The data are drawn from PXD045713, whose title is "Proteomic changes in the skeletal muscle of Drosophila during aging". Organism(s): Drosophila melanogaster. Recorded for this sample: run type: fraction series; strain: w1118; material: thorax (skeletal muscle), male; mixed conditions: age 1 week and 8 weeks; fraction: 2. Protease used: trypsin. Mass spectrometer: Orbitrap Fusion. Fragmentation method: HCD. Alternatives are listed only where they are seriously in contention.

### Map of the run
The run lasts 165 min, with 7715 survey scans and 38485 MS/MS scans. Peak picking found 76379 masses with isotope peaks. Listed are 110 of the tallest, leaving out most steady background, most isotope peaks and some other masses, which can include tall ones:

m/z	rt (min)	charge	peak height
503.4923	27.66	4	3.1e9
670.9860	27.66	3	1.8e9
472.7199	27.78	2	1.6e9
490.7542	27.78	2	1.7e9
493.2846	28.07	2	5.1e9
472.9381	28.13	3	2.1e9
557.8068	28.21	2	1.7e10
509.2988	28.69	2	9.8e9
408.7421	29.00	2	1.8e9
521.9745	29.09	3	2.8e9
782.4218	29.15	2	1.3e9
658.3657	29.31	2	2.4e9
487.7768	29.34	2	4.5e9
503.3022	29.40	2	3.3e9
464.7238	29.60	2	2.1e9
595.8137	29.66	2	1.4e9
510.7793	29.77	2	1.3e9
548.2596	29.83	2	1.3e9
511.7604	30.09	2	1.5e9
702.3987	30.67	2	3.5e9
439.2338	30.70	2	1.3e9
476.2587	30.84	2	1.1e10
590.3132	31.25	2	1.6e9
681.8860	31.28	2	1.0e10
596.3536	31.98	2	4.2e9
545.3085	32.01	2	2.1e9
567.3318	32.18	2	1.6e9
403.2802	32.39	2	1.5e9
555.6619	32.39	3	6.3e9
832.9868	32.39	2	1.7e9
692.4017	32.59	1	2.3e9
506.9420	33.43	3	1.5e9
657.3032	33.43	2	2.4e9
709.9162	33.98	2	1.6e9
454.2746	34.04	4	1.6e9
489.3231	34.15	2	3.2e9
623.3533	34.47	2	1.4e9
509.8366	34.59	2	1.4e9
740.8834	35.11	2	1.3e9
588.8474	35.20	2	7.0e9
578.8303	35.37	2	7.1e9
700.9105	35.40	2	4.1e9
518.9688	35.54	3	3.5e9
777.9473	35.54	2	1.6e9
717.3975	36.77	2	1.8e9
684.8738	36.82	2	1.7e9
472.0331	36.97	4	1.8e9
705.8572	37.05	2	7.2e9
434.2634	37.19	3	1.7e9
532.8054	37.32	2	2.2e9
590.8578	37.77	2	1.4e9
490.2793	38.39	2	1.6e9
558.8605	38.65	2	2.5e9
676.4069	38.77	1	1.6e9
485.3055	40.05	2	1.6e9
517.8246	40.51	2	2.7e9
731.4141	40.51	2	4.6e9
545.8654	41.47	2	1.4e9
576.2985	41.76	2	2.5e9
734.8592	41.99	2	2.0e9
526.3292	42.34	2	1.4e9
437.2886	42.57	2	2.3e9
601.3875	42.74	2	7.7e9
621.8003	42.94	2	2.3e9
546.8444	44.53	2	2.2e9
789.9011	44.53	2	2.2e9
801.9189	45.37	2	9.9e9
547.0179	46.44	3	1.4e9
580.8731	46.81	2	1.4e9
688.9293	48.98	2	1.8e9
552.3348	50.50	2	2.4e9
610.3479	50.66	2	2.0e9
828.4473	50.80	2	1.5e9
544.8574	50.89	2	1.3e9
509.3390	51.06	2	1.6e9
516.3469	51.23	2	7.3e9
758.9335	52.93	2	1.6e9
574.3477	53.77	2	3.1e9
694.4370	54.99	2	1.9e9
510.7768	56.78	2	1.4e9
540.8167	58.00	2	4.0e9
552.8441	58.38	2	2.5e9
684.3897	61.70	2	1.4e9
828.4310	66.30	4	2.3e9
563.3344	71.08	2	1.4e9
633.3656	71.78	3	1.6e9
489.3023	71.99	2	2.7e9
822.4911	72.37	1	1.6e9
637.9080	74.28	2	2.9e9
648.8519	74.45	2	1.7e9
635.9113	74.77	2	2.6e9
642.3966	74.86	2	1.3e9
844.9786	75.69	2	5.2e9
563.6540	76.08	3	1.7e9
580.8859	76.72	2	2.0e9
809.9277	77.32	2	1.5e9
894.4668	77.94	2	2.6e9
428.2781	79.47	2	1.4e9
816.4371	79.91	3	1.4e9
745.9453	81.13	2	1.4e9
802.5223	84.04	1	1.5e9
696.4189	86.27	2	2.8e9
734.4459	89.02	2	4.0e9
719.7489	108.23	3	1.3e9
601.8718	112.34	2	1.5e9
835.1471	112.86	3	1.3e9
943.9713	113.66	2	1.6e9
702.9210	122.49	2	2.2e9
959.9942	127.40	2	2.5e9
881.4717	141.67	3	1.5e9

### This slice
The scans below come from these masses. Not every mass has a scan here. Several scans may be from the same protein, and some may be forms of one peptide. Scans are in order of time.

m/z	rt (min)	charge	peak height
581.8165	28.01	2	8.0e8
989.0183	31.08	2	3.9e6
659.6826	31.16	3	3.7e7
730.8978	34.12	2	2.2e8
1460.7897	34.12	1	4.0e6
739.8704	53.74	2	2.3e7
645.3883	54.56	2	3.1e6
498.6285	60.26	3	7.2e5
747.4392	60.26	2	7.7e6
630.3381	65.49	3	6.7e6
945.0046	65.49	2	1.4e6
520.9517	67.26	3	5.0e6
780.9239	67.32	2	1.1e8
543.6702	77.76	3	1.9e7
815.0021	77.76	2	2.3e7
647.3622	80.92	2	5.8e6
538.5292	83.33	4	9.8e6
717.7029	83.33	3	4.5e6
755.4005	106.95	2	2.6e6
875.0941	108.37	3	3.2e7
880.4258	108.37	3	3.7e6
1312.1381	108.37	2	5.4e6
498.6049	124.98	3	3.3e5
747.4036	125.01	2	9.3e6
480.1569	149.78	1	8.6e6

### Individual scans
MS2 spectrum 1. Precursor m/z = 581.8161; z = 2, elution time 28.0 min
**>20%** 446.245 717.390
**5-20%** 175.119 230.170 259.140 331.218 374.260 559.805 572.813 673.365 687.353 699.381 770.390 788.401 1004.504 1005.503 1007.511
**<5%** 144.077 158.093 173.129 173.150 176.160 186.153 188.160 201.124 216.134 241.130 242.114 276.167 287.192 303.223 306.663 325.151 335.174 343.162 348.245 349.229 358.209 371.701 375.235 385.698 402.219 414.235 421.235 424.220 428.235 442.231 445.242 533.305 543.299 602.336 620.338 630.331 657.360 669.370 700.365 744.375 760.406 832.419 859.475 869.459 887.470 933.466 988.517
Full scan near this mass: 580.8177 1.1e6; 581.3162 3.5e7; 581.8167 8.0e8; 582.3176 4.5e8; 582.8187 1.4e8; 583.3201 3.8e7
Peptide: (tmt)-TDPSGTVTR (99%)
From: Uncharacterized protein, isoform C (Dmel\CG8547, Q0E980)
Peak annotations: y1-17 at 158.093; internal TV-28 at 173.129; y1 at 175.119; internal TV at 201.124; whole tag at 230.170; internal PSG at 242.114; y2-17 at 259.140; y2 at 276.167; a1 at 303.223; b1 at 331.218; internal PSGT at 343.162; y3-17 at 358.209; y3 at 375.235; b2-18 at 428.235; internal PSGTV at 442.231; b2 at 446.245; y5 at 533.305; b3 at 543.299; parent-18^2 at 572.813; a4 at 602.336; y6 at 620.338; b4 at 630.331; b5 at 687.353; y7-18 at 699.381; y7-17 at 700.365; y7 at 717.390; a6 at 760.406; b6-18 at 770.390; b6 at 788.401; y8 at 832.419; a7 at 859.475; b7-18 at 869.459; b7 at 887.470; b8 at 988.517

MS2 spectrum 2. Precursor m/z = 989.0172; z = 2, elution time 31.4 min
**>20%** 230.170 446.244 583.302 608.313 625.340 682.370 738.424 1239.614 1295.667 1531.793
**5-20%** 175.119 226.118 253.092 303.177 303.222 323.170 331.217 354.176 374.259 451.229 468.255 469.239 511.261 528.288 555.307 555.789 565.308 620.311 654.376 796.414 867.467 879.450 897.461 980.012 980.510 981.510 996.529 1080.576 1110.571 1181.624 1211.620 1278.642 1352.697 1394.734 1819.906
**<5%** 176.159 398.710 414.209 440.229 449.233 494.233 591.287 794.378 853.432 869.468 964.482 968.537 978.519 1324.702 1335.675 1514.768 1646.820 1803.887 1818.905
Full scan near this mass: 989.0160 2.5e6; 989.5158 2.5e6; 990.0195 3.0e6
Peptide: (tmt)-TDHVNTVNELPPQQR (99%)
From: Uncharacterized protein, isoform C (Dmel\CG8547, Q0E980)
Peak annotations: y1 at 175.119; internal PQ at 226.118; whole tag at 230.170; internal DH at 253.092; y2 at 303.177; a1 at 303.222; internal PPQ at 323.170; b1 at 331.217; internal PQQ at 354.176; y3-17 at 414.209; b2 at 446.244; internal PPQQ at 451.229; y4-17 at 511.261; y4 at 528.288; a3 at 555.307; b8^2 at 555.789; b3 at 583.302; y5-17 at 608.313; b9^2 at 620.311; y5 at 625.340; a4 at 654.376; b4 at 682.370; y6 at 738.424; b5 at 796.414; y7 at 867.467; a6 at 869.468; b6-18 at 879.450; b6 at 897.461; y8-17 at 964.482; a7 at 968.537; b7-18 at 978.519; parent-18^2 at 980.012; parent-17^2 at 980.510; y8 at 981.510; b7 at 996.529; y9 at 1080.576; b8 at 1110.571; y10 at 1181.624; a9 at 1211.620; b9 at 1239.614; y11-17 at 1278.642; y11 at 1295.667; a10 at 1324.702; b10-17 at 1335.675; b10 at 1352.697; y12 at 1394.734; y13-17 at 1514.768; y13 at 1531.793; y14 at 1646.820

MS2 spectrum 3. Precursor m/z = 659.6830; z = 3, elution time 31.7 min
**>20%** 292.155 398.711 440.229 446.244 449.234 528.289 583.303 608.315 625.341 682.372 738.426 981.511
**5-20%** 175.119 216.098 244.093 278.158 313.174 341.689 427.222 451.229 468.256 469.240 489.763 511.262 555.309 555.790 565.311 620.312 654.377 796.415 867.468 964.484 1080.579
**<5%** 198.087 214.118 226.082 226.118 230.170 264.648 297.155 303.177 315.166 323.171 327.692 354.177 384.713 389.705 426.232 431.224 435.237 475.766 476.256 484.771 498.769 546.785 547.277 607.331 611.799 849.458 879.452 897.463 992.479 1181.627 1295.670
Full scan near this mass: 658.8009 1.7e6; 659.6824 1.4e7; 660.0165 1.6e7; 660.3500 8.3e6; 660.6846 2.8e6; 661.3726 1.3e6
Same neutral mass as scan 2, in a different charge state and at about the same time. Recurring here: that scan's y4, y5, y6, y7, y8, y9, y10 and y11.
Peptide: (tmt)-TDHVNTVNELPPQQR (99%)
From: Uncharacterized protein, isoform C (Dmel\CG8547, Q0E980)
Peak annotations: y1 at 175.119; internal NT-18 at 198.087; internal VN at 214.118; internal NT at 216.098; internal NE-18 at 226.082; internal PQ at 226.118; whole tag at 230.170; internal NE at 244.093; y4^2 at 264.648; b3^2 at 292.155; internal VNT-18 at 297.155; y2 at 303.177; y5^2 at 313.174; internal VNT at 315.166; internal PPQ at 323.171; b4^2 at 341.689; internal PQQ at 354.177; b5-18^2 at 389.705; b5^2 at 398.711; b6-18^2 at 440.229; b2 at 446.244; b6^2 at 449.234; internal PPQQ at 451.229; b7-18^2 at 489.763; b7^2 at 498.769; y4-17 at 511.262; y4 at 528.289; b8-18^2 at 546.785; b8-17^2 at 547.277; a3 at 555.309; b8^2 at 555.790; b3 at 583.303; y5-17 at 608.315; b9-17^2 at 611.799; b9^2 at 620.312; y5 at 625.341; a4 at 654.377; b4 at 682.372; y6 at 738.426; b5 at 796.415; y7-18 at 849.458; y7 at 867.468; b6-18 at 879.452; b6 at 897.463; y8-17 at 964.484; y8 at 981.511; y9 at 1080.579; y10 at 1181.627; y11 at 1295.670

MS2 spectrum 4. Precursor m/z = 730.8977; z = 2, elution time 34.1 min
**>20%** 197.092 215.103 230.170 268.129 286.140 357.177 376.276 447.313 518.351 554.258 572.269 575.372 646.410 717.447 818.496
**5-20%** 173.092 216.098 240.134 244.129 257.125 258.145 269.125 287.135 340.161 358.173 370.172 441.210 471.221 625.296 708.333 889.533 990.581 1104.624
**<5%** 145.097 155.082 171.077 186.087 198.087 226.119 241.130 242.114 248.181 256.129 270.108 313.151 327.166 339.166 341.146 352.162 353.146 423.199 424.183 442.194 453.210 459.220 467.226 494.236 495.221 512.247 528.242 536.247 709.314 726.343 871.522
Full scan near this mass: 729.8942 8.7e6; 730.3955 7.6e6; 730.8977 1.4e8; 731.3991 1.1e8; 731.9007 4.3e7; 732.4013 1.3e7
Peptide: (ac)-ATAANTATAAGAAK(tmt) (99%)
From: Staphylococcal nuclease domain-containing protein 1 (Tudor-SN, Q9W0S7)
Peak annotations: internal TA-28 at 145.097; internal TA-18 at 155.082; internal TA at 173.092; internal AN at 186.087; b2-18 at 197.092; internal NT-18 at 198.087; b2 at 215.103; internal NT at 216.098; internal TAA-18 at 226.119; whole tag at 230.170; internal TAA at 244.129; internal AAN at 257.125; a3 at 258.145; b3-18 at 268.129; internal ANT-18 at 269.125; b3 at 286.140; internal ANT at 287.135; b4-18 at 339.166; b4 at 357.177; internal TAAN at 358.173; y1 at 376.276; y2 at 447.313; b5-18 at 453.210; b5 at 471.221; y3 at 518.351; b6-18 at 554.258; b6 at 572.269; y4 at 575.372; b7-18 at 625.296; y5 at 646.410; y6 at 717.447; b8-18 at 726.343; y7 at 818.496; y8-18 at 871.522; y8 at 889.533; y9 at 990.581; y10 at 1104.624

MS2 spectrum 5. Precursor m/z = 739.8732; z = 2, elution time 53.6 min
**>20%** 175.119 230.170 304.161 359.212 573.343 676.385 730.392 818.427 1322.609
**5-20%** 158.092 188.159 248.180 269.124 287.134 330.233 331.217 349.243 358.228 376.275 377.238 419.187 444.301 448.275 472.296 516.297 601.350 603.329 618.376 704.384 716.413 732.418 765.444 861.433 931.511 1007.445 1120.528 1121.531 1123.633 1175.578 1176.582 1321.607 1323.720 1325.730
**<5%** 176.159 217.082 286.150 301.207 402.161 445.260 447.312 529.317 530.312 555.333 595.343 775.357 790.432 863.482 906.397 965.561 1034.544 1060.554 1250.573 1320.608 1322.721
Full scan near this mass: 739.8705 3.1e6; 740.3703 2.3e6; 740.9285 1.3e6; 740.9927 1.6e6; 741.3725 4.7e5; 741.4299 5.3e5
Peptide: (tmt)-ELTMNIEDER (99%)
From: Myosin heavy chain, non-muscle (zip, Q99323)
Peak annotations: y1-17 at 158.092; y1 at 175.119; whole tag at 230.170; y2-18 at 286.150; y2-17 at 287.134; y2 at 304.161; a1 at 331.217; b1 at 359.212; y3-17 at 402.161; y3 at 419.187; a2 at 444.301; b2 at 472.296; b3-18 at 555.333; b3 at 573.343; a4 at 676.385; b4 at 704.384; y6 at 775.357; a5 at 790.432; b5 at 818.427; y7 at 906.397; b6 at 931.511; y8 at 1007.445; b7 at 1060.554; y9 at 1120.528; y9 M+1 at 1121.531; b8 at 1175.578; b8 M+1 at 1176.582

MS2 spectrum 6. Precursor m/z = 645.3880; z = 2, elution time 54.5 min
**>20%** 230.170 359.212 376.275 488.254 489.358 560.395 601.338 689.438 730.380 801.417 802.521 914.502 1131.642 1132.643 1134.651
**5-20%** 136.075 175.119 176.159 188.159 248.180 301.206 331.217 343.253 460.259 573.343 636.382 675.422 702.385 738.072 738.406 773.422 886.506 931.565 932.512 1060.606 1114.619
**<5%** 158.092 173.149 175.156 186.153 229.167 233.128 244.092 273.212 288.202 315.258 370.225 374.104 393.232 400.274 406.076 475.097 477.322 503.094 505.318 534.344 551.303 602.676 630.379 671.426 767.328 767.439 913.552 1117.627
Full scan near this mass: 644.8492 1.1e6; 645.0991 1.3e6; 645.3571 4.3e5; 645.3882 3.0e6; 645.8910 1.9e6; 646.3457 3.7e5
Peptide: (tmt)-EELEALK(tmt) (55%); alternatively (tmt)-EELEAIK(tmt) (40%)
From: Myosin heavy chain, non-muscle (zip, Q99323)
Peak annotations for the leading candidate: whole tag at 230.170; a1 at 331.217; b1 at 359.212; y1 at 376.275; a2 at 460.259; b2 at 488.254; y2 at 489.358; y3 at 560.395; a3 at 573.343; b3 at 601.338; parent-18^2 at 636.382; y4-18 at 671.426; y4 at 689.438; a4 at 702.385; b4 at 730.380; a5 at 773.422; b5 at 801.417; y5 at 802.521; a6 at 886.506; y6-18 at 913.552; b6 at 914.502; y6 at 931.565

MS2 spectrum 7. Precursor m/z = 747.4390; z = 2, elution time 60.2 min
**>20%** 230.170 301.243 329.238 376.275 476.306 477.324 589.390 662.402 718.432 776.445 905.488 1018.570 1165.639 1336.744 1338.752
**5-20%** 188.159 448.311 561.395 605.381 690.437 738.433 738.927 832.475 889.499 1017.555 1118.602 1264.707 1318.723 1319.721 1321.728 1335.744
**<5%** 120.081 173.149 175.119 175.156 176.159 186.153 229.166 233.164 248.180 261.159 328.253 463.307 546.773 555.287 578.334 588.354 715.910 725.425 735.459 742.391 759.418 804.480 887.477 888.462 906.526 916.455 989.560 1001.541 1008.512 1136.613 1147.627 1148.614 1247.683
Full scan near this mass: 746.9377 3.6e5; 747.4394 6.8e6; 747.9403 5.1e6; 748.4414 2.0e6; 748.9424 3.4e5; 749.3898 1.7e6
Peptide: (tmt)-VFLENGQTK(tmt) (99%)
From: Uncharacterized protein, isoform B (Dmel\CG42788, Q9VFD3)
Peak annotations: Imm-F at 120.081; whole tag at 230.170; internal FL-28 at 233.164; internal FL at 261.159; a1 at 301.243; b1 at 329.238; y1 at 376.275; a2 at 448.311; b2 at 476.306; y2 at 477.324; a3 at 561.395; y3-17 at 588.354; b3 at 589.390; y3 at 605.381; y4 at 662.402; a4 at 690.437; b4 at 718.432; parent-18^2 at 738.433; parent-17^2 at 738.927; y5-17 at 759.418; y5 at 776.445; a5 at 804.480; b5 at 832.475; y6-18 at 887.477; y6-17 at 888.462; b6 at 889.499; y6 at 905.488; a7 at 989.560; y7-17 at 1001.541; b7 at 1017.555; y7 at 1018.570; b8 at 1118.602; y8-18 at 1147.627; y8-17 at 1148.614; y8 at 1165.639

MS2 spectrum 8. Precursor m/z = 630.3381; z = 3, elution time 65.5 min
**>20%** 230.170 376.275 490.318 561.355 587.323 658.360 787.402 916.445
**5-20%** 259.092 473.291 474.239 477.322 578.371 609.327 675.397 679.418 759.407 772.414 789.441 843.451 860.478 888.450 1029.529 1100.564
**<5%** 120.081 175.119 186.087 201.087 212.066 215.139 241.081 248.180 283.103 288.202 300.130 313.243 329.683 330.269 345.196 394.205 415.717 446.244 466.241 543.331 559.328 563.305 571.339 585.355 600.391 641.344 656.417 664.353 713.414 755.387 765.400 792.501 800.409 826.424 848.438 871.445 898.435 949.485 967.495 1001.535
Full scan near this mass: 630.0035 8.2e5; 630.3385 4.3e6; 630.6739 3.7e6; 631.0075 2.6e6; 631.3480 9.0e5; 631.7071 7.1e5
Peptide: (tmt)-DELAEEIANNANK(tmt) (99%)
From: Myosin heavy chain, non-muscle (zip, Q99323)
Peak annotations: internal AN at 186.087; internal AE at 201.087; whole tag at 230.170; internal EE-18 at 241.081; internal EE at 259.092; internal ANN at 300.130; b1 at 345.196; y1 at 376.275; a2 at 446.244; y2-17 at 473.291; b2 at 474.239; y2 at 490.318; a3 at 559.328; y3 at 561.355; b3 at 587.323; b4 at 658.360; y4 at 675.397; a5 at 759.407; y5-17 at 772.414; b5 at 787.402; y5 at 789.441; y6-17 at 843.451; y6 at 860.478; a6 at 888.450; b6-18 at 898.435; b6 at 916.445; a7 at 1001.535; b7 at 1029.529; b8 at 1100.564

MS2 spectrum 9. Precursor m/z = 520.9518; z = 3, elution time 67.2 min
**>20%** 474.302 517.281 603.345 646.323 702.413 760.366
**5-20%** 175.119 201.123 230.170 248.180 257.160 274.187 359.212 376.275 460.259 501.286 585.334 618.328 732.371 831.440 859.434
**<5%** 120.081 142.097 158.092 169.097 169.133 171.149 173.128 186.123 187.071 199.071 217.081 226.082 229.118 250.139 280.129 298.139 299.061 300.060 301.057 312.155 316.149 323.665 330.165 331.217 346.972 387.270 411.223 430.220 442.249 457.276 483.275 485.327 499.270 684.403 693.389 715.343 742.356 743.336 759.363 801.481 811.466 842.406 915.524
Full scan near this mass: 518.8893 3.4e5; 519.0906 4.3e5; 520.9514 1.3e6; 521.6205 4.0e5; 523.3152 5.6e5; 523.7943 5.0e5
Peptide: (tmt)-ETGENVVESIVR (99%)
From: Staphylococcal nuclease domain-containing protein 1 (Tudor-SN, Q9W0S7)
Peak annotations: y1-17 at 158.092; internal SI-28 at 173.128; y1 at 175.119; internal GE at 187.071; internal ES-18 at 199.071; internal SI at 201.123; internal ES at 217.081; internal VE at 229.118; whole tag at 230.170; y2-17 at 257.160; y2 at 274.187; internal VES-18 at 298.139; internal ESI-18 at 312.155; internal VES at 316.149; internal ESI at 330.165; a1 at 331.217; b1 at 359.212; y3 at 387.270; b2-18 at 442.249; y4-17 at 457.276; b2 at 460.259; y4 at 474.302; b3-18 at 499.270; b3 at 517.281; y5-18 at 585.334; y5 at 603.345; a4 at 618.328; b4 at 646.323; y6-18 at 684.403; y6 at 702.413; a5 at 732.371; b5-18 at 742.356; b5-17 at 743.336; b5 at 760.366; y7 at 801.481; a6 at 831.440; b6-17 at 842.406; b6 at 859.434; y8 at 915.524

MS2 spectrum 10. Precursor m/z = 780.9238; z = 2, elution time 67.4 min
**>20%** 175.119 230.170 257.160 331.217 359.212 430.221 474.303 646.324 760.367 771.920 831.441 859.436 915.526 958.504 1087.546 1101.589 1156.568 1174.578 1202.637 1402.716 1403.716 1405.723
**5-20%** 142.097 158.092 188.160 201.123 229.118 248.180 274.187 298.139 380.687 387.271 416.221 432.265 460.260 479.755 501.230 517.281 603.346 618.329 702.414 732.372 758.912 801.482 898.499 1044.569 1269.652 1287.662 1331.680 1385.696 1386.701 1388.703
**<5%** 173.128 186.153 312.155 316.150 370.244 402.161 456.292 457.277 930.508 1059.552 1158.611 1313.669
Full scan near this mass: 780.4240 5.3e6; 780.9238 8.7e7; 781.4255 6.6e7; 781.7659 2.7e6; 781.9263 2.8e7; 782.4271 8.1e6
The same neutral mass as scan 9, in a different charge state and at about the same time. Recurring here: that scan's y1, y2, y3, y4, y5, y6, y7 and y8.
Peptide: (tmt)-ETGENVVESIVR (99%)
From: Staphylococcal nuclease domain-containing protein 1 (Tudor-SN, Q9W0S7)
Peak annotations: y1-17 at 158.092; internal SI-28 at 173.128; y1 at 175.119; internal SI at 201.123; internal VE at 229.118; whole tag at 230.170; y2-17 at 257.160; y2 at 274.187; internal VES-18 at 298.139; internal VES at 316.150; a1 at 331.217; b1 at 359.212; y3-17 at 370.244; y3 at 387.271; internal TGEN at 402.161; a2 at 432.265; y4-18 at 456.292; y4-17 at 457.277; b2 at 460.260; y4 at 474.303; b3 at 517.281; y5 at 603.346; a4 at 618.329; b4 at 646.324; y6 at 702.414; a5 at 732.372; b5 at 760.367; parent-18^2 at 771.920; y7 at 801.482; a6 at 831.441; b6 at 859.436; y8-17 at 898.499; y8 at 915.526; a7 at 930.508; b7 at 958.504; y9 at 1044.569; a8 at 1059.552; b8 at 1087.546; y10 at 1101.589; b9-18 at 1156.568; b9 at 1174.578; y11 at 1202.637; b10-18 at 1269.652; b10 at 1287.662

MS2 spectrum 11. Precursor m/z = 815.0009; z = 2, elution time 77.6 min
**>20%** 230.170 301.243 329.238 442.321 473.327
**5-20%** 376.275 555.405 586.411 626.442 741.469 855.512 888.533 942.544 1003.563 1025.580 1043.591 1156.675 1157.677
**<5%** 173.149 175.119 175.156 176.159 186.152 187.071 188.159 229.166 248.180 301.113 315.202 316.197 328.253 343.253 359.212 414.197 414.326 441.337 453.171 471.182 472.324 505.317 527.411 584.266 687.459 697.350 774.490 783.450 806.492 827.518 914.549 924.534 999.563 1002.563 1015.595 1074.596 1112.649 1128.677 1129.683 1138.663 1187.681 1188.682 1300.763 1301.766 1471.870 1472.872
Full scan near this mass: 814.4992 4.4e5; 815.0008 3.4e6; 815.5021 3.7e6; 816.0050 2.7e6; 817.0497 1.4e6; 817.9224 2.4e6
Peptide: (tmt)-VILADNSTIPK(tmt) (99%)
From: Uncharacterized protein, isoform D (Dmel\CG31974, M9PDQ9)
Peak annotations: internal AD at 187.071; whole tag at 230.170; internal ADN at 301.113; a1 at 301.243; b1 at 329.238; y1 at 376.275; internal LADN at 414.197; a2 at 414.326; b2 at 442.321; y2 at 473.327; a3 at 527.411; b3 at 555.405; y3 at 586.411; b4 at 626.442; y4 at 687.459; b5 at 741.469; y5 at 774.490; parent-17^2 at 806.492; a6 at 827.518; b6 at 855.512; y6 at 888.533; a7 at 914.549; b7-18 at 924.534; b7 at 942.544; y7 at 1003.563; a8 at 1015.595; b8-18 at 1025.580; b8 at 1043.591; y8 at 1074.596; a9 at 1128.677; a9 M+1 at 1129.683; b9-18 at 1138.663; b9 at 1156.675; b9 M+1 at 1157.677; y9 at 1187.681; y9 M+1 at 1188.682; y10 at 1300.763; y10 M+1 at 1301.766

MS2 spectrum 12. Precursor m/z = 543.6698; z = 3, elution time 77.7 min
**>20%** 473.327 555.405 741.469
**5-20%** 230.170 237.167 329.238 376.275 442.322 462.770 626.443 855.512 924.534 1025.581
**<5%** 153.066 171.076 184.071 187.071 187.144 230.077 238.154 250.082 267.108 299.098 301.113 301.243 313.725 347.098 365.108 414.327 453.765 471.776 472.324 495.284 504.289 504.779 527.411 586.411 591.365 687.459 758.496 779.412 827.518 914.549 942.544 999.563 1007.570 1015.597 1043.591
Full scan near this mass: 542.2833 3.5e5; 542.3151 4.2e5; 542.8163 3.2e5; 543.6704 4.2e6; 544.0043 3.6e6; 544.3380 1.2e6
Same neutral mass as scan 11, in a different charge state and at about the same time. The peaks in common include scan 11's b5, b6, b7, b8, y1, y2, y3 and y4.
Peptide: (tmt)-VILADNSTIPK(tmt) (99%)
From: Uncharacterized protein, isoform D (Dmel\CG31974, M9PDQ9)
Peak annotations: internal AD at 187.071; internal DN at 230.077; whole tag at 230.170; y2^2 at 237.167; internal ADN at 301.113; a1 at 301.243; b1 at 329.238; y1 at 376.275; a2 at 414.327; b2 at 442.322; y2 at 473.327; a3 at 527.411; b3 at 555.405; y3 at 586.411; b4 at 626.443; y4 at 687.459; b5 at 741.469; a6 at 827.518; b6 at 855.512; a7 at 914.549; b7-18 at 924.534; b7 at 942.544; a8 at 1015.597; b8-18 at 1025.581; b8 at 1043.591

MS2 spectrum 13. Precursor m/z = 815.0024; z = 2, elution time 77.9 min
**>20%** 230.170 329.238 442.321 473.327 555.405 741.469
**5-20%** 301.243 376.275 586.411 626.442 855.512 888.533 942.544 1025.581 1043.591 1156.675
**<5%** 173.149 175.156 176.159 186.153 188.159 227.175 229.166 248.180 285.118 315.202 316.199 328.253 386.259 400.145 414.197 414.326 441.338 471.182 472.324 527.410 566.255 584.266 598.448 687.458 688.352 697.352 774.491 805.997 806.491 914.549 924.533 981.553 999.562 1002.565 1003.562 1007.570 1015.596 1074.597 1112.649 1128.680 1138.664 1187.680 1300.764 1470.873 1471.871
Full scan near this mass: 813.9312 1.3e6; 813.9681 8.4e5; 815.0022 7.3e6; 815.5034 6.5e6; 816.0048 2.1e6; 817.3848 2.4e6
Same neutral mass as scan 12, in a different charge state and at about the same time. Recurring here: that scan's b5, b6, b7, b8, y1, y2, y3 and y4.
Peptide: (tmt)-VILADNSTIPK(tmt) (99%)
From: Uncharacterized protein, isoform D (Dmel\CG31974, M9PDQ9)
Peak annotations: internal IL at 227.175; whole tag at 230.170; a1 at 301.243; b1 at 329.238; y1 at 376.275; internal LADN at 414.197; a2 at 414.326; b2 at 442.321; y2 at 473.327; a3 at 527.410; b3 at 555.405; y3 at 586.411; a4 at 598.448; b4 at 626.442; y4 at 687.458; b5 at 741.469; y5 at 774.491; parent-18^2 at 805.997; parent-17^2 at 806.491; b6 at 855.512; y6 at 888.533; a7 at 914.549; b7-18 at 924.533; b7 at 942.544; y7 at 1003.562; a8 at 1015.596; b8-18 at 1025.581; b8 at 1043.591; y8 at 1074.597; a9 at 1128.680; b9-18 at 1138.664; b9 at 1156.675; y9 at 1187.680; y10 at 1300.764

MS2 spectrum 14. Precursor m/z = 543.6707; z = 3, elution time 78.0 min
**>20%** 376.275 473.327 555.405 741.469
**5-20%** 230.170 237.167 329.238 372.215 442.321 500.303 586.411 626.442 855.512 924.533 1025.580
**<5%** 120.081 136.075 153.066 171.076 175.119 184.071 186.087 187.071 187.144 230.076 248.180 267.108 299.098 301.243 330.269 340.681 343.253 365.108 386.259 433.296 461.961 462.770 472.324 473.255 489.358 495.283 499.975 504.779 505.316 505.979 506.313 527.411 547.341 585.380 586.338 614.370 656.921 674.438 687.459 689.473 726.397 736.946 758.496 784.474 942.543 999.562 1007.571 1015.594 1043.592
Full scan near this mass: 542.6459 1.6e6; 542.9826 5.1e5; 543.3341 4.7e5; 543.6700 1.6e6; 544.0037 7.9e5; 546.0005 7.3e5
The same neutral mass as scan 13, in a different charge state and at about the same time. The peaks in common include that scan's b5, b6, b7, b8, y1, y2, y3 and y4.
Peptide: (tmt)-VILADNSTIPK(tmt) (99%)
From: Uncharacterized protein, isoform D (Dmel\CG31974, M9PDQ9)
Peak annotations: internal AD at 187.071; internal DN at 230.076; whole tag at 230.170; y2^2 at 237.167; a1 at 301.243; b1 at 329.238; y1 at 376.275; b2 at 442.321; y2 at 473.327; a3 at 527.411; b3 at 555.405; y3 at 586.411; b4 at 626.442; y4 at 687.459; b5 at 741.469; b6 at 855.512; b7-18 at 924.533; b7 at 942.543; a8 at 1015.594; b8-18 at 1025.580; b8 at 1043.592

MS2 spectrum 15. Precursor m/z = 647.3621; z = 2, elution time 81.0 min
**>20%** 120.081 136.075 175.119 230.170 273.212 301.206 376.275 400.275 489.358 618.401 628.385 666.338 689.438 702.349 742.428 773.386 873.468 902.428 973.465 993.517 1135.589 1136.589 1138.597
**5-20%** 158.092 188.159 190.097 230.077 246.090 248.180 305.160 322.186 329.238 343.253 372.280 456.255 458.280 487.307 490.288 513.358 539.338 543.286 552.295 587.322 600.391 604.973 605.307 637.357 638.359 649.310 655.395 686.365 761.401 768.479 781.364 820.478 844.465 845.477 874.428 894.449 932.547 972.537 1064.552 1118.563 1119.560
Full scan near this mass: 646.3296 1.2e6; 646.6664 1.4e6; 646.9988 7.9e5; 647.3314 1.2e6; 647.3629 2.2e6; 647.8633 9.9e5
Peptide: (tmt)-AVIDNMVFR (99%)
From: Innexin inx3 (Inx3, Q9VAS7)
Peak annotations: Imm-F at 120.081; y1-17 at 158.092; y1 at 175.119; internal DN at 230.077; whole tag at 230.170; internal NM at 246.090; a1 at 273.212; b1 at 301.206; y2-17 at 305.160; y2 at 322.186; a2 at 372.280; b2 at 400.275; b3 at 513.358; y4 at 552.295; a4 at 600.391; b4 at 628.385; parent-18^2 at 638.359; y5-17 at 649.310; y5 at 666.338; b5 at 742.428; y6 at 781.364; a6 at 845.477; b6 at 873.468; y7 at 894.449; b7 at 972.537; y8 at 993.517

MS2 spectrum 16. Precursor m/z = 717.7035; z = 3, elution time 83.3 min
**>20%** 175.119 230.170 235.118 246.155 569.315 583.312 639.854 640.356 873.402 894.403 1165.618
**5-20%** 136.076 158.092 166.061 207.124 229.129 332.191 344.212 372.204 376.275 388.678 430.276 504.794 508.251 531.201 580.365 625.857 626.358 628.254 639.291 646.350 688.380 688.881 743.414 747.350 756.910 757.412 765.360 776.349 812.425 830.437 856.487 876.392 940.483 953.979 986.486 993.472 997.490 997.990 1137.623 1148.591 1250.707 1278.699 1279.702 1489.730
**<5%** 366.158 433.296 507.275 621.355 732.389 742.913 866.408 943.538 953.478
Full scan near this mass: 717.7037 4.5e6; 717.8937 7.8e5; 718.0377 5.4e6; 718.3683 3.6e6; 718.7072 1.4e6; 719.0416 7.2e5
Peptide: (tmt)-NYRPLYEIPHMFDAR (99%)
From: Staphylococcal nuclease domain-containing protein 1 (Tudor-SN, Q9W0S7)
Peak annotations: Imm-Y at 136.076; y1-17 at 158.092; y1 at 175.119; internal PH-28 at 207.124; y2-17 at 229.129; whole tag at 230.170; internal PH at 235.118; y2 at 246.155; b3^2 at 332.191; b1 at 344.212; internal PHM at 366.158; b4-17^2 at 372.204; y6^2 at 388.678; b2 at 507.275; y4 at 508.251; internal HMFD at 531.201; b7^2 at 583.312; internal PHMFD at 628.254; y5 at 639.291; b8^2 at 639.854; b8^2 M+1 at 640.356; b3-17 at 646.350; b9^2 at 688.380; b9^2 M+1 at 688.881; b10^2 at 756.910; b10^2 M+1 at 757.412; y6 at 776.349; b5-17 at 856.487; y7 at 873.402; b13^2 at 953.478; y8 at 986.486; a7 at 1137.623; b7-17 at 1148.591; b7 at 1165.618; a8 at 1250.707; b8 at 1278.699; b8 M+1 at 1279.702

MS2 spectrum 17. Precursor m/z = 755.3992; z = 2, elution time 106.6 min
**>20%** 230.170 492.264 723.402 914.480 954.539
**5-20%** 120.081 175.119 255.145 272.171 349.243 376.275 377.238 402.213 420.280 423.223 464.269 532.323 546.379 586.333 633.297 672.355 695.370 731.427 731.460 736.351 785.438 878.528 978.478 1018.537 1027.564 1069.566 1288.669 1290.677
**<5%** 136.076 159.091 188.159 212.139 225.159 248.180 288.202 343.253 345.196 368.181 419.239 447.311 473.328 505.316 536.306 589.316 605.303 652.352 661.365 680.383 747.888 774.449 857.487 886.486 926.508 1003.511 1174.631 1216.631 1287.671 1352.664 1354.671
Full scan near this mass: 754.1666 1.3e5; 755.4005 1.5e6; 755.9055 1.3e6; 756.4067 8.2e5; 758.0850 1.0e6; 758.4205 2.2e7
Peptide: (tmt)-FDPM(ox)IEIFPR (99%)
From: Innexin inx3 (Inx3, Q9VAS7)
Peak annotations: Imm-F at 120.081; y1 at 175.119; whole tag at 230.170; y2-17 at 255.145; y2 at 272.171; a1 at 349.243; b1 at 377.238; y3-17 at 402.213; y3 at 419.239; a2 at 464.269; b2 at 492.264; y4 at 532.323; b3 at 589.316; y5 at 661.365; b4-64 at 672.355; parent-64^2 at 723.402; b4 at 736.351; y6 at 774.449; b5-64 at 785.438; y7-64 at 857.487; b6-64 at 914.480; y8-64 at 954.539; b6 at 978.478; y8 at 1018.537; b7-64 at 1027.564; y9-64 at 1069.566; b8-64 at 1174.631

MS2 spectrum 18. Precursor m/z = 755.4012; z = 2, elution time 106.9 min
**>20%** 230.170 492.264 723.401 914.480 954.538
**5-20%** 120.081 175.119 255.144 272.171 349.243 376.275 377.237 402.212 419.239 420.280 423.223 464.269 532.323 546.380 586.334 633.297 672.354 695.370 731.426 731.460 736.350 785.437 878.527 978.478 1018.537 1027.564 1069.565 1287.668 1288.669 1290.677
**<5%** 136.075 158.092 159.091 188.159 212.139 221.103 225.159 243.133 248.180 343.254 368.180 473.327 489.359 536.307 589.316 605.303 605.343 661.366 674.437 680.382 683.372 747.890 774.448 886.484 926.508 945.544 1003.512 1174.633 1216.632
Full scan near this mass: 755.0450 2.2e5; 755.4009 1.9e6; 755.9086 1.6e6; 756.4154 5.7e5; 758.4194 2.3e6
The same precursor as scan 17 and at about the same time. Shared peaks include that scan's b6, y1, y2, y3, y4, y5, y6 and y8.
Peptide: (tmt)-FDPM(ox)IEIFPR (99%)
From: Innexin inx3 (Inx3, Q9VAS7)
Peak annotations: Imm-F at 120.081; y1-17 at 158.092; y1 at 175.119; whole tag at 230.170; y2-17 at 255.144; y2 at 272.171; a1 at 349.243; b1 at 377.237; y3-17 at 402.212; y3 at 419.239; a2 at 464.269; b2 at 492.264; y4 at 532.323; b3 at 589.316; y5 at 661.366; b4-64 at 672.354; parent-64^2 at 723.401; b4 at 736.350; y6 at 774.448; b5-64 at 785.437; b6-64 at 914.480; y8-64 at 954.538; b6 at 978.478; y8 at 1018.537; b7-64 at 1027.564; y9-64 at 1069.565; b8-64 at 1174.633

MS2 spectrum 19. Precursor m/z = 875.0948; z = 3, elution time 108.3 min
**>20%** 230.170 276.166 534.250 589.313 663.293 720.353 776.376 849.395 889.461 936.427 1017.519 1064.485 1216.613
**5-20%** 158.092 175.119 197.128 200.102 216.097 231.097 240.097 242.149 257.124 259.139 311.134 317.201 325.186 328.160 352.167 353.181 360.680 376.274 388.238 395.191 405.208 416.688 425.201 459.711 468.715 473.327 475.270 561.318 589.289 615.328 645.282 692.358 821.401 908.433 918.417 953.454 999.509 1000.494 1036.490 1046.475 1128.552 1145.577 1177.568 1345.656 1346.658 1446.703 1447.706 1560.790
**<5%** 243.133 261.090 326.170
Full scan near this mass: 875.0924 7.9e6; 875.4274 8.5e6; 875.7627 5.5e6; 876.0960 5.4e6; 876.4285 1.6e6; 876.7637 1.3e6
Peptide: (tmt)-SASNMESQLTEAQQLLEEETR (99%)
From: Myosin heavy chain, non-muscle (zip, Q99323)
Peak annotations: y1-17 at 158.092; y1 at 175.119; internal AQ at 200.102; internal SQ at 216.097; whole tag at 230.170; internal TE at 231.097; internal QL at 242.149; internal LE at 243.133; internal QQ at 257.124; y2-17 at 259.139; internal ME at 261.090; y2 at 276.166; b1 at 317.201; internal AQQ at 328.160; b2 at 388.238; y3 at 405.208; b3 at 475.270; y4 at 534.250; a4 at 561.318; b4 at 589.313; y5-18 at 645.282; y5 at 663.293; a5 at 692.358; b5 at 720.353; y6 at 776.376; a6 at 821.401; b6 at 849.395; y7 at 889.461; a7 at 908.433; b7-18 at 918.417; b7 at 936.427; y8-18 at 999.509; y8-17 at 1000.494; y8 at 1017.519; a8 at 1036.490; b8-18 at 1046.475; b8 at 1064.485; y9-17 at 1128.552; y9 at 1145.577; b9 at 1177.568; y10 at 1216.613; y11 at 1345.656; y11 M+1 at 1346.658; y12 at 1446.703; y12 M+1 at 1447.706

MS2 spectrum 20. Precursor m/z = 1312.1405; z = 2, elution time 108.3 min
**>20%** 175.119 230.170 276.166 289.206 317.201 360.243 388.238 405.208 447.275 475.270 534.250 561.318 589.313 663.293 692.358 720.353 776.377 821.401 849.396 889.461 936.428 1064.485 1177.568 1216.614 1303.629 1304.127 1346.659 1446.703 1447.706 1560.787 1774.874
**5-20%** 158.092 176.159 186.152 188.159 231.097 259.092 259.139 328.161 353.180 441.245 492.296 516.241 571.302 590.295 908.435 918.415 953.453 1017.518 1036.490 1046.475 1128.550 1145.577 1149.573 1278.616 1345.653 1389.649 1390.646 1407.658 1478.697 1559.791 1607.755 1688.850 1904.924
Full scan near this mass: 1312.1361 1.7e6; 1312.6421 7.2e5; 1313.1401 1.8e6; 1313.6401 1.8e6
The same neutral mass as scan 19, at another charge and at about the same time. The peaks in common include scan 19's y5, y6, y7, y8, y9, y10, y11 and y12.
Peptide: (tmt)-SASNMESQLTEAQQLLEEETR (99%)
From: Myosin heavy chain, non-muscle (zip, Q99323)
Peak annotations: y1-17 at 158.092; y1 at 175.119; whole tag at 230.170; internal TE at 231.097; internal EE at 259.092; y2-17 at 259.139; y2 at 276.166; a1 at 289.206; b1 at 317.201; internal AQQ at 328.161; a2 at 360.243; b2 at 388.238; y3 at 405.208; internal AQQL at 441.245; a3 at 447.275; b3 at 475.270; y4-18 at 516.241; y4 at 534.250; a4 at 561.318; b4-18 at 571.302; b4 at 589.313; y5 at 663.293; a5 at 692.358; b5 at 720.353; y6 at 776.377; a6 at 821.401; b6 at 849.396; y7 at 889.461; a7 at 908.435; b7-18 at 918.415; b7 at 936.428; y8 at 1017.518; a8 at 1036.490; b8-18 at 1046.475; b8 at 1064.485; y9-17 at 1128.550; y9 at 1145.577; a9 at 1149.573; b9 at 1177.568; y10 at 1216.614; b10 at 1278.616; parent-17^2 at 1303.629; parent-17^2 M+1 at 1304.127; y11 at 1345.653; y11 M+1 at 1346.659; b11-18 at 1389.649; b11-18 M+1 at 1390.646; b11 at 1407.658; y12 at 1446.703; y12 M+1 at 1447.706; b12 at 1478.697; y13 at 1559.791; y13 M+1 at 1560.787; y15 at 1774.874

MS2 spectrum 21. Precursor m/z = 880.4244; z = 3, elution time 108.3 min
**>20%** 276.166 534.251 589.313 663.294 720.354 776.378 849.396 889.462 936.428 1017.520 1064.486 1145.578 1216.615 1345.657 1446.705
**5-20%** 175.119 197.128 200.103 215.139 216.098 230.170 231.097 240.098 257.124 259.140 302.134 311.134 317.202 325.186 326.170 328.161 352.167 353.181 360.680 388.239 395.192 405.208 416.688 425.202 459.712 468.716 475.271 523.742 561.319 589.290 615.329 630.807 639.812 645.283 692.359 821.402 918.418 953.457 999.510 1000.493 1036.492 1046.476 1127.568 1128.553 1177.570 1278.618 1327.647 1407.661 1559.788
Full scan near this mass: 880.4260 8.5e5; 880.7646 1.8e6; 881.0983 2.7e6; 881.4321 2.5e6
Relative to scan 20, the neutral mass is about 15.98 Da heavier. Shared peaks include that scan's y6, y7, y8, y9, y10, y11, y12 and y13.
Peptide: (tmt)-SASNM(ox)ESQLTEAQQLLEEETR (99%)
From: Myosin heavy chain, non-muscle (zip, Q99323)
Peak annotations: y1 at 175.119; internal LT-18 at 197.128; internal AQ at 200.103; internal LT at 215.139; internal SQ at 216.098; whole tag at 230.170; internal TE at 231.097; internal QQ at 257.124; y2-17 at 259.140; y2 at 276.166; internal TEA at 302.134; b1 at 317.202; internal AQQ at 328.161; b2 at 388.239; y3 at 405.208; b3 at 475.271; y4 at 534.251; a4 at 561.319; b4 at 589.313; y5-18 at 645.283; y5 at 663.294; y6 at 776.378; y7 at 889.462; y8-18 at 999.510; y8-17 at 1000.493; y8 at 1017.520; y9-18 at 1127.568; y9-17 at 1128.553; y9 at 1145.578; y10 at 1216.615; y11-18 at 1327.647; y11 at 1345.657; y12 at 1446.705; y13 at 1559.788

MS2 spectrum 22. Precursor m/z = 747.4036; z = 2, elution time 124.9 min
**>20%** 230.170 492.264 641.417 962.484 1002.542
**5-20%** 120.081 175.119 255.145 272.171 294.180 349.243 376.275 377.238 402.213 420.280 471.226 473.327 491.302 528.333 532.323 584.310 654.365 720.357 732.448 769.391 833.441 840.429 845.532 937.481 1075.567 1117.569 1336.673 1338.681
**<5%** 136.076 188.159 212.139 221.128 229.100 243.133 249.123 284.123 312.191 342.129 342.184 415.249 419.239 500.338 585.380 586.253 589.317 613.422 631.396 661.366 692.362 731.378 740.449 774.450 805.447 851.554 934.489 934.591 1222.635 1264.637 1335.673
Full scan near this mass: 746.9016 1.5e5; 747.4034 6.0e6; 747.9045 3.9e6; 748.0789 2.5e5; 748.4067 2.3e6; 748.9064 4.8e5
Against scan 17, this peptide measures about 15.99 Da lighter. Shared peaks include that scan's b2, b3, y1, y2, y3, y4, y5 and y6. Shifted by that mass: scan 17's b4 to 720.357, b6 to 962.484, y8 to 1002.542.
Peptide: (tmt)-FDPMIEIFPR (99%)
From: Innexin inx3 (Inx3, Q9VAS7)
Peak annotations: Imm-F at 120.081; y1 at 175.119; internal PM at 229.100; whole tag at 230.170; internal IE at 243.133; y2-17 at 255.145; y2 at 272.171; internal PMI at 342.184; a1 at 349.243; b1 at 377.238; y3-17 at 402.213; y3 at 419.239; internal PMIE at 471.226; b2 at 492.264; y4 at 532.323; internal PMIEI at 584.310; b3 at 589.317; y5 at 661.366; a4 at 692.362; b4 at 720.357; internal PMIEIF at 731.378; y6 at 774.450; a5 at 805.447; b5 at 833.441; a6 at 934.489; b6 at 962.484; y8 at 1002.542; b7 at 1075.567; y9 at 1117.569; b8 at 1222.635

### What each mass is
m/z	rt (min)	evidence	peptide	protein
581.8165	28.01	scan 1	(tmt)-TDPSGTVTR	Uncharacterized protein, isoform C (Q0E980)
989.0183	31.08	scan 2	(tmt)-TDHVNTVNELPPQQR	Uncharacterized protein, isoform C (Q0E980)
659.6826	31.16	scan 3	(tmt)-TDHVNTVNELPPQQR	Uncharacterized protein, isoform C (Q0E980)
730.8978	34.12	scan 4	(ac)-ATAANTATAAGAAK(tmt)	Tudor-SN
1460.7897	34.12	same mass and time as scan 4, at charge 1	(ac)-ATAANTATAAGAAK(tmt)	Tudor-SN
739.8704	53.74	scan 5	(tmt)-ELTMNIEDER	zip
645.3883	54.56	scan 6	(tmt)-EELEALK(tmt) (I or L uncertain)	zip
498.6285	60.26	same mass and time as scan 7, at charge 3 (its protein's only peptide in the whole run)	(tmt)-VFLENGQTK(tmt)	Uncharacterized protein, isoform B (Q9VFD3) (rests on one peptide)
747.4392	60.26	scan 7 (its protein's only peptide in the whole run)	(tmt)-VFLENGQTK(tmt)	Uncharacterized protein, isoform B (Q9VFD3) (rests on one peptide)
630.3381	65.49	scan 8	(tmt)-DELAEEIANNANK(tmt)	zip
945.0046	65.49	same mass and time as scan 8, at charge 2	(tmt)-DELAEEIANNANK(tmt)	zip
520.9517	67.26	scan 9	(tmt)-ETGENVVESIVR	Tudor-SN
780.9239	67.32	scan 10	(tmt)-ETGENVVESIVR	Tudor-SN
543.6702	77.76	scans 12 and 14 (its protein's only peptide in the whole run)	(tmt)-VILADNSTIPK(tmt)	Uncharacterized protein, isoform D (M9PDQ9) (rests on one peptide)
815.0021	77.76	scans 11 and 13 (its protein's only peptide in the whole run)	(tmt)-VILADNSTIPK(tmt)	Uncharacterized protein, isoform D (M9PDQ9) (rests on one peptide)
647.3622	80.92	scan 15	(tmt)-AVIDNMVFR	Inx3
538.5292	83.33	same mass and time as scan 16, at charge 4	(tmt)-NYRPLYEIPHMFDAR	Tudor-SN
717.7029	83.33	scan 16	(tmt)-NYRPLYEIPHMFDAR	Tudor-SN
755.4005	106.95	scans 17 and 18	(tmt)-FDPM(ox)IEIFPR	Inx3
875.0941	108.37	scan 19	(tmt)-SASNMESQLTEAQQLLEEETR	zip
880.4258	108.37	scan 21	(tmt)-SASNM(ox)ESQLTEAQQLLEEETR	zip
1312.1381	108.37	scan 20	(tmt)-SASNMESQLTEAQQLLEEETR	zip
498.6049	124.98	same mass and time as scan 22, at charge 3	(tmt)-FDPMIEIFPR	Inx3
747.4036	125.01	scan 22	(tmt)-FDPMIEIFPR	Inx3
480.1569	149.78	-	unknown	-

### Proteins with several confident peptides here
- Scans 1, 2 and 3: 2 peptides of Uncharacterized protein, isoform C (Dmel\CG8547, Q0E980). These scans cover residues 93-101 and 360-374 of its 618 residues.
- Scans 4, 9, 10 and 16: 3 peptides of Staphylococcal nuclease domain-containing protein 1 (Tudor-SN, Q9W0S7). These scans cover residues 2-15, 120-131 and 404-418 of its 926 residues.
- Scans 5, 6, 8, 19, 20 and 21: 4 peptides of Myosin heavy chain, non-muscle (zip, Q99323). These scans cover residues 1230-1236, 1393-1413, 1795-1807 and 1937-1946 of its 2057 residues.
- Scans 15, 17, 18 and 22: 2 peptides of Innexin inx3 (Inx3, Q9VAS7). These scans cover residues 23-31 and 231-240 of its 395 residues.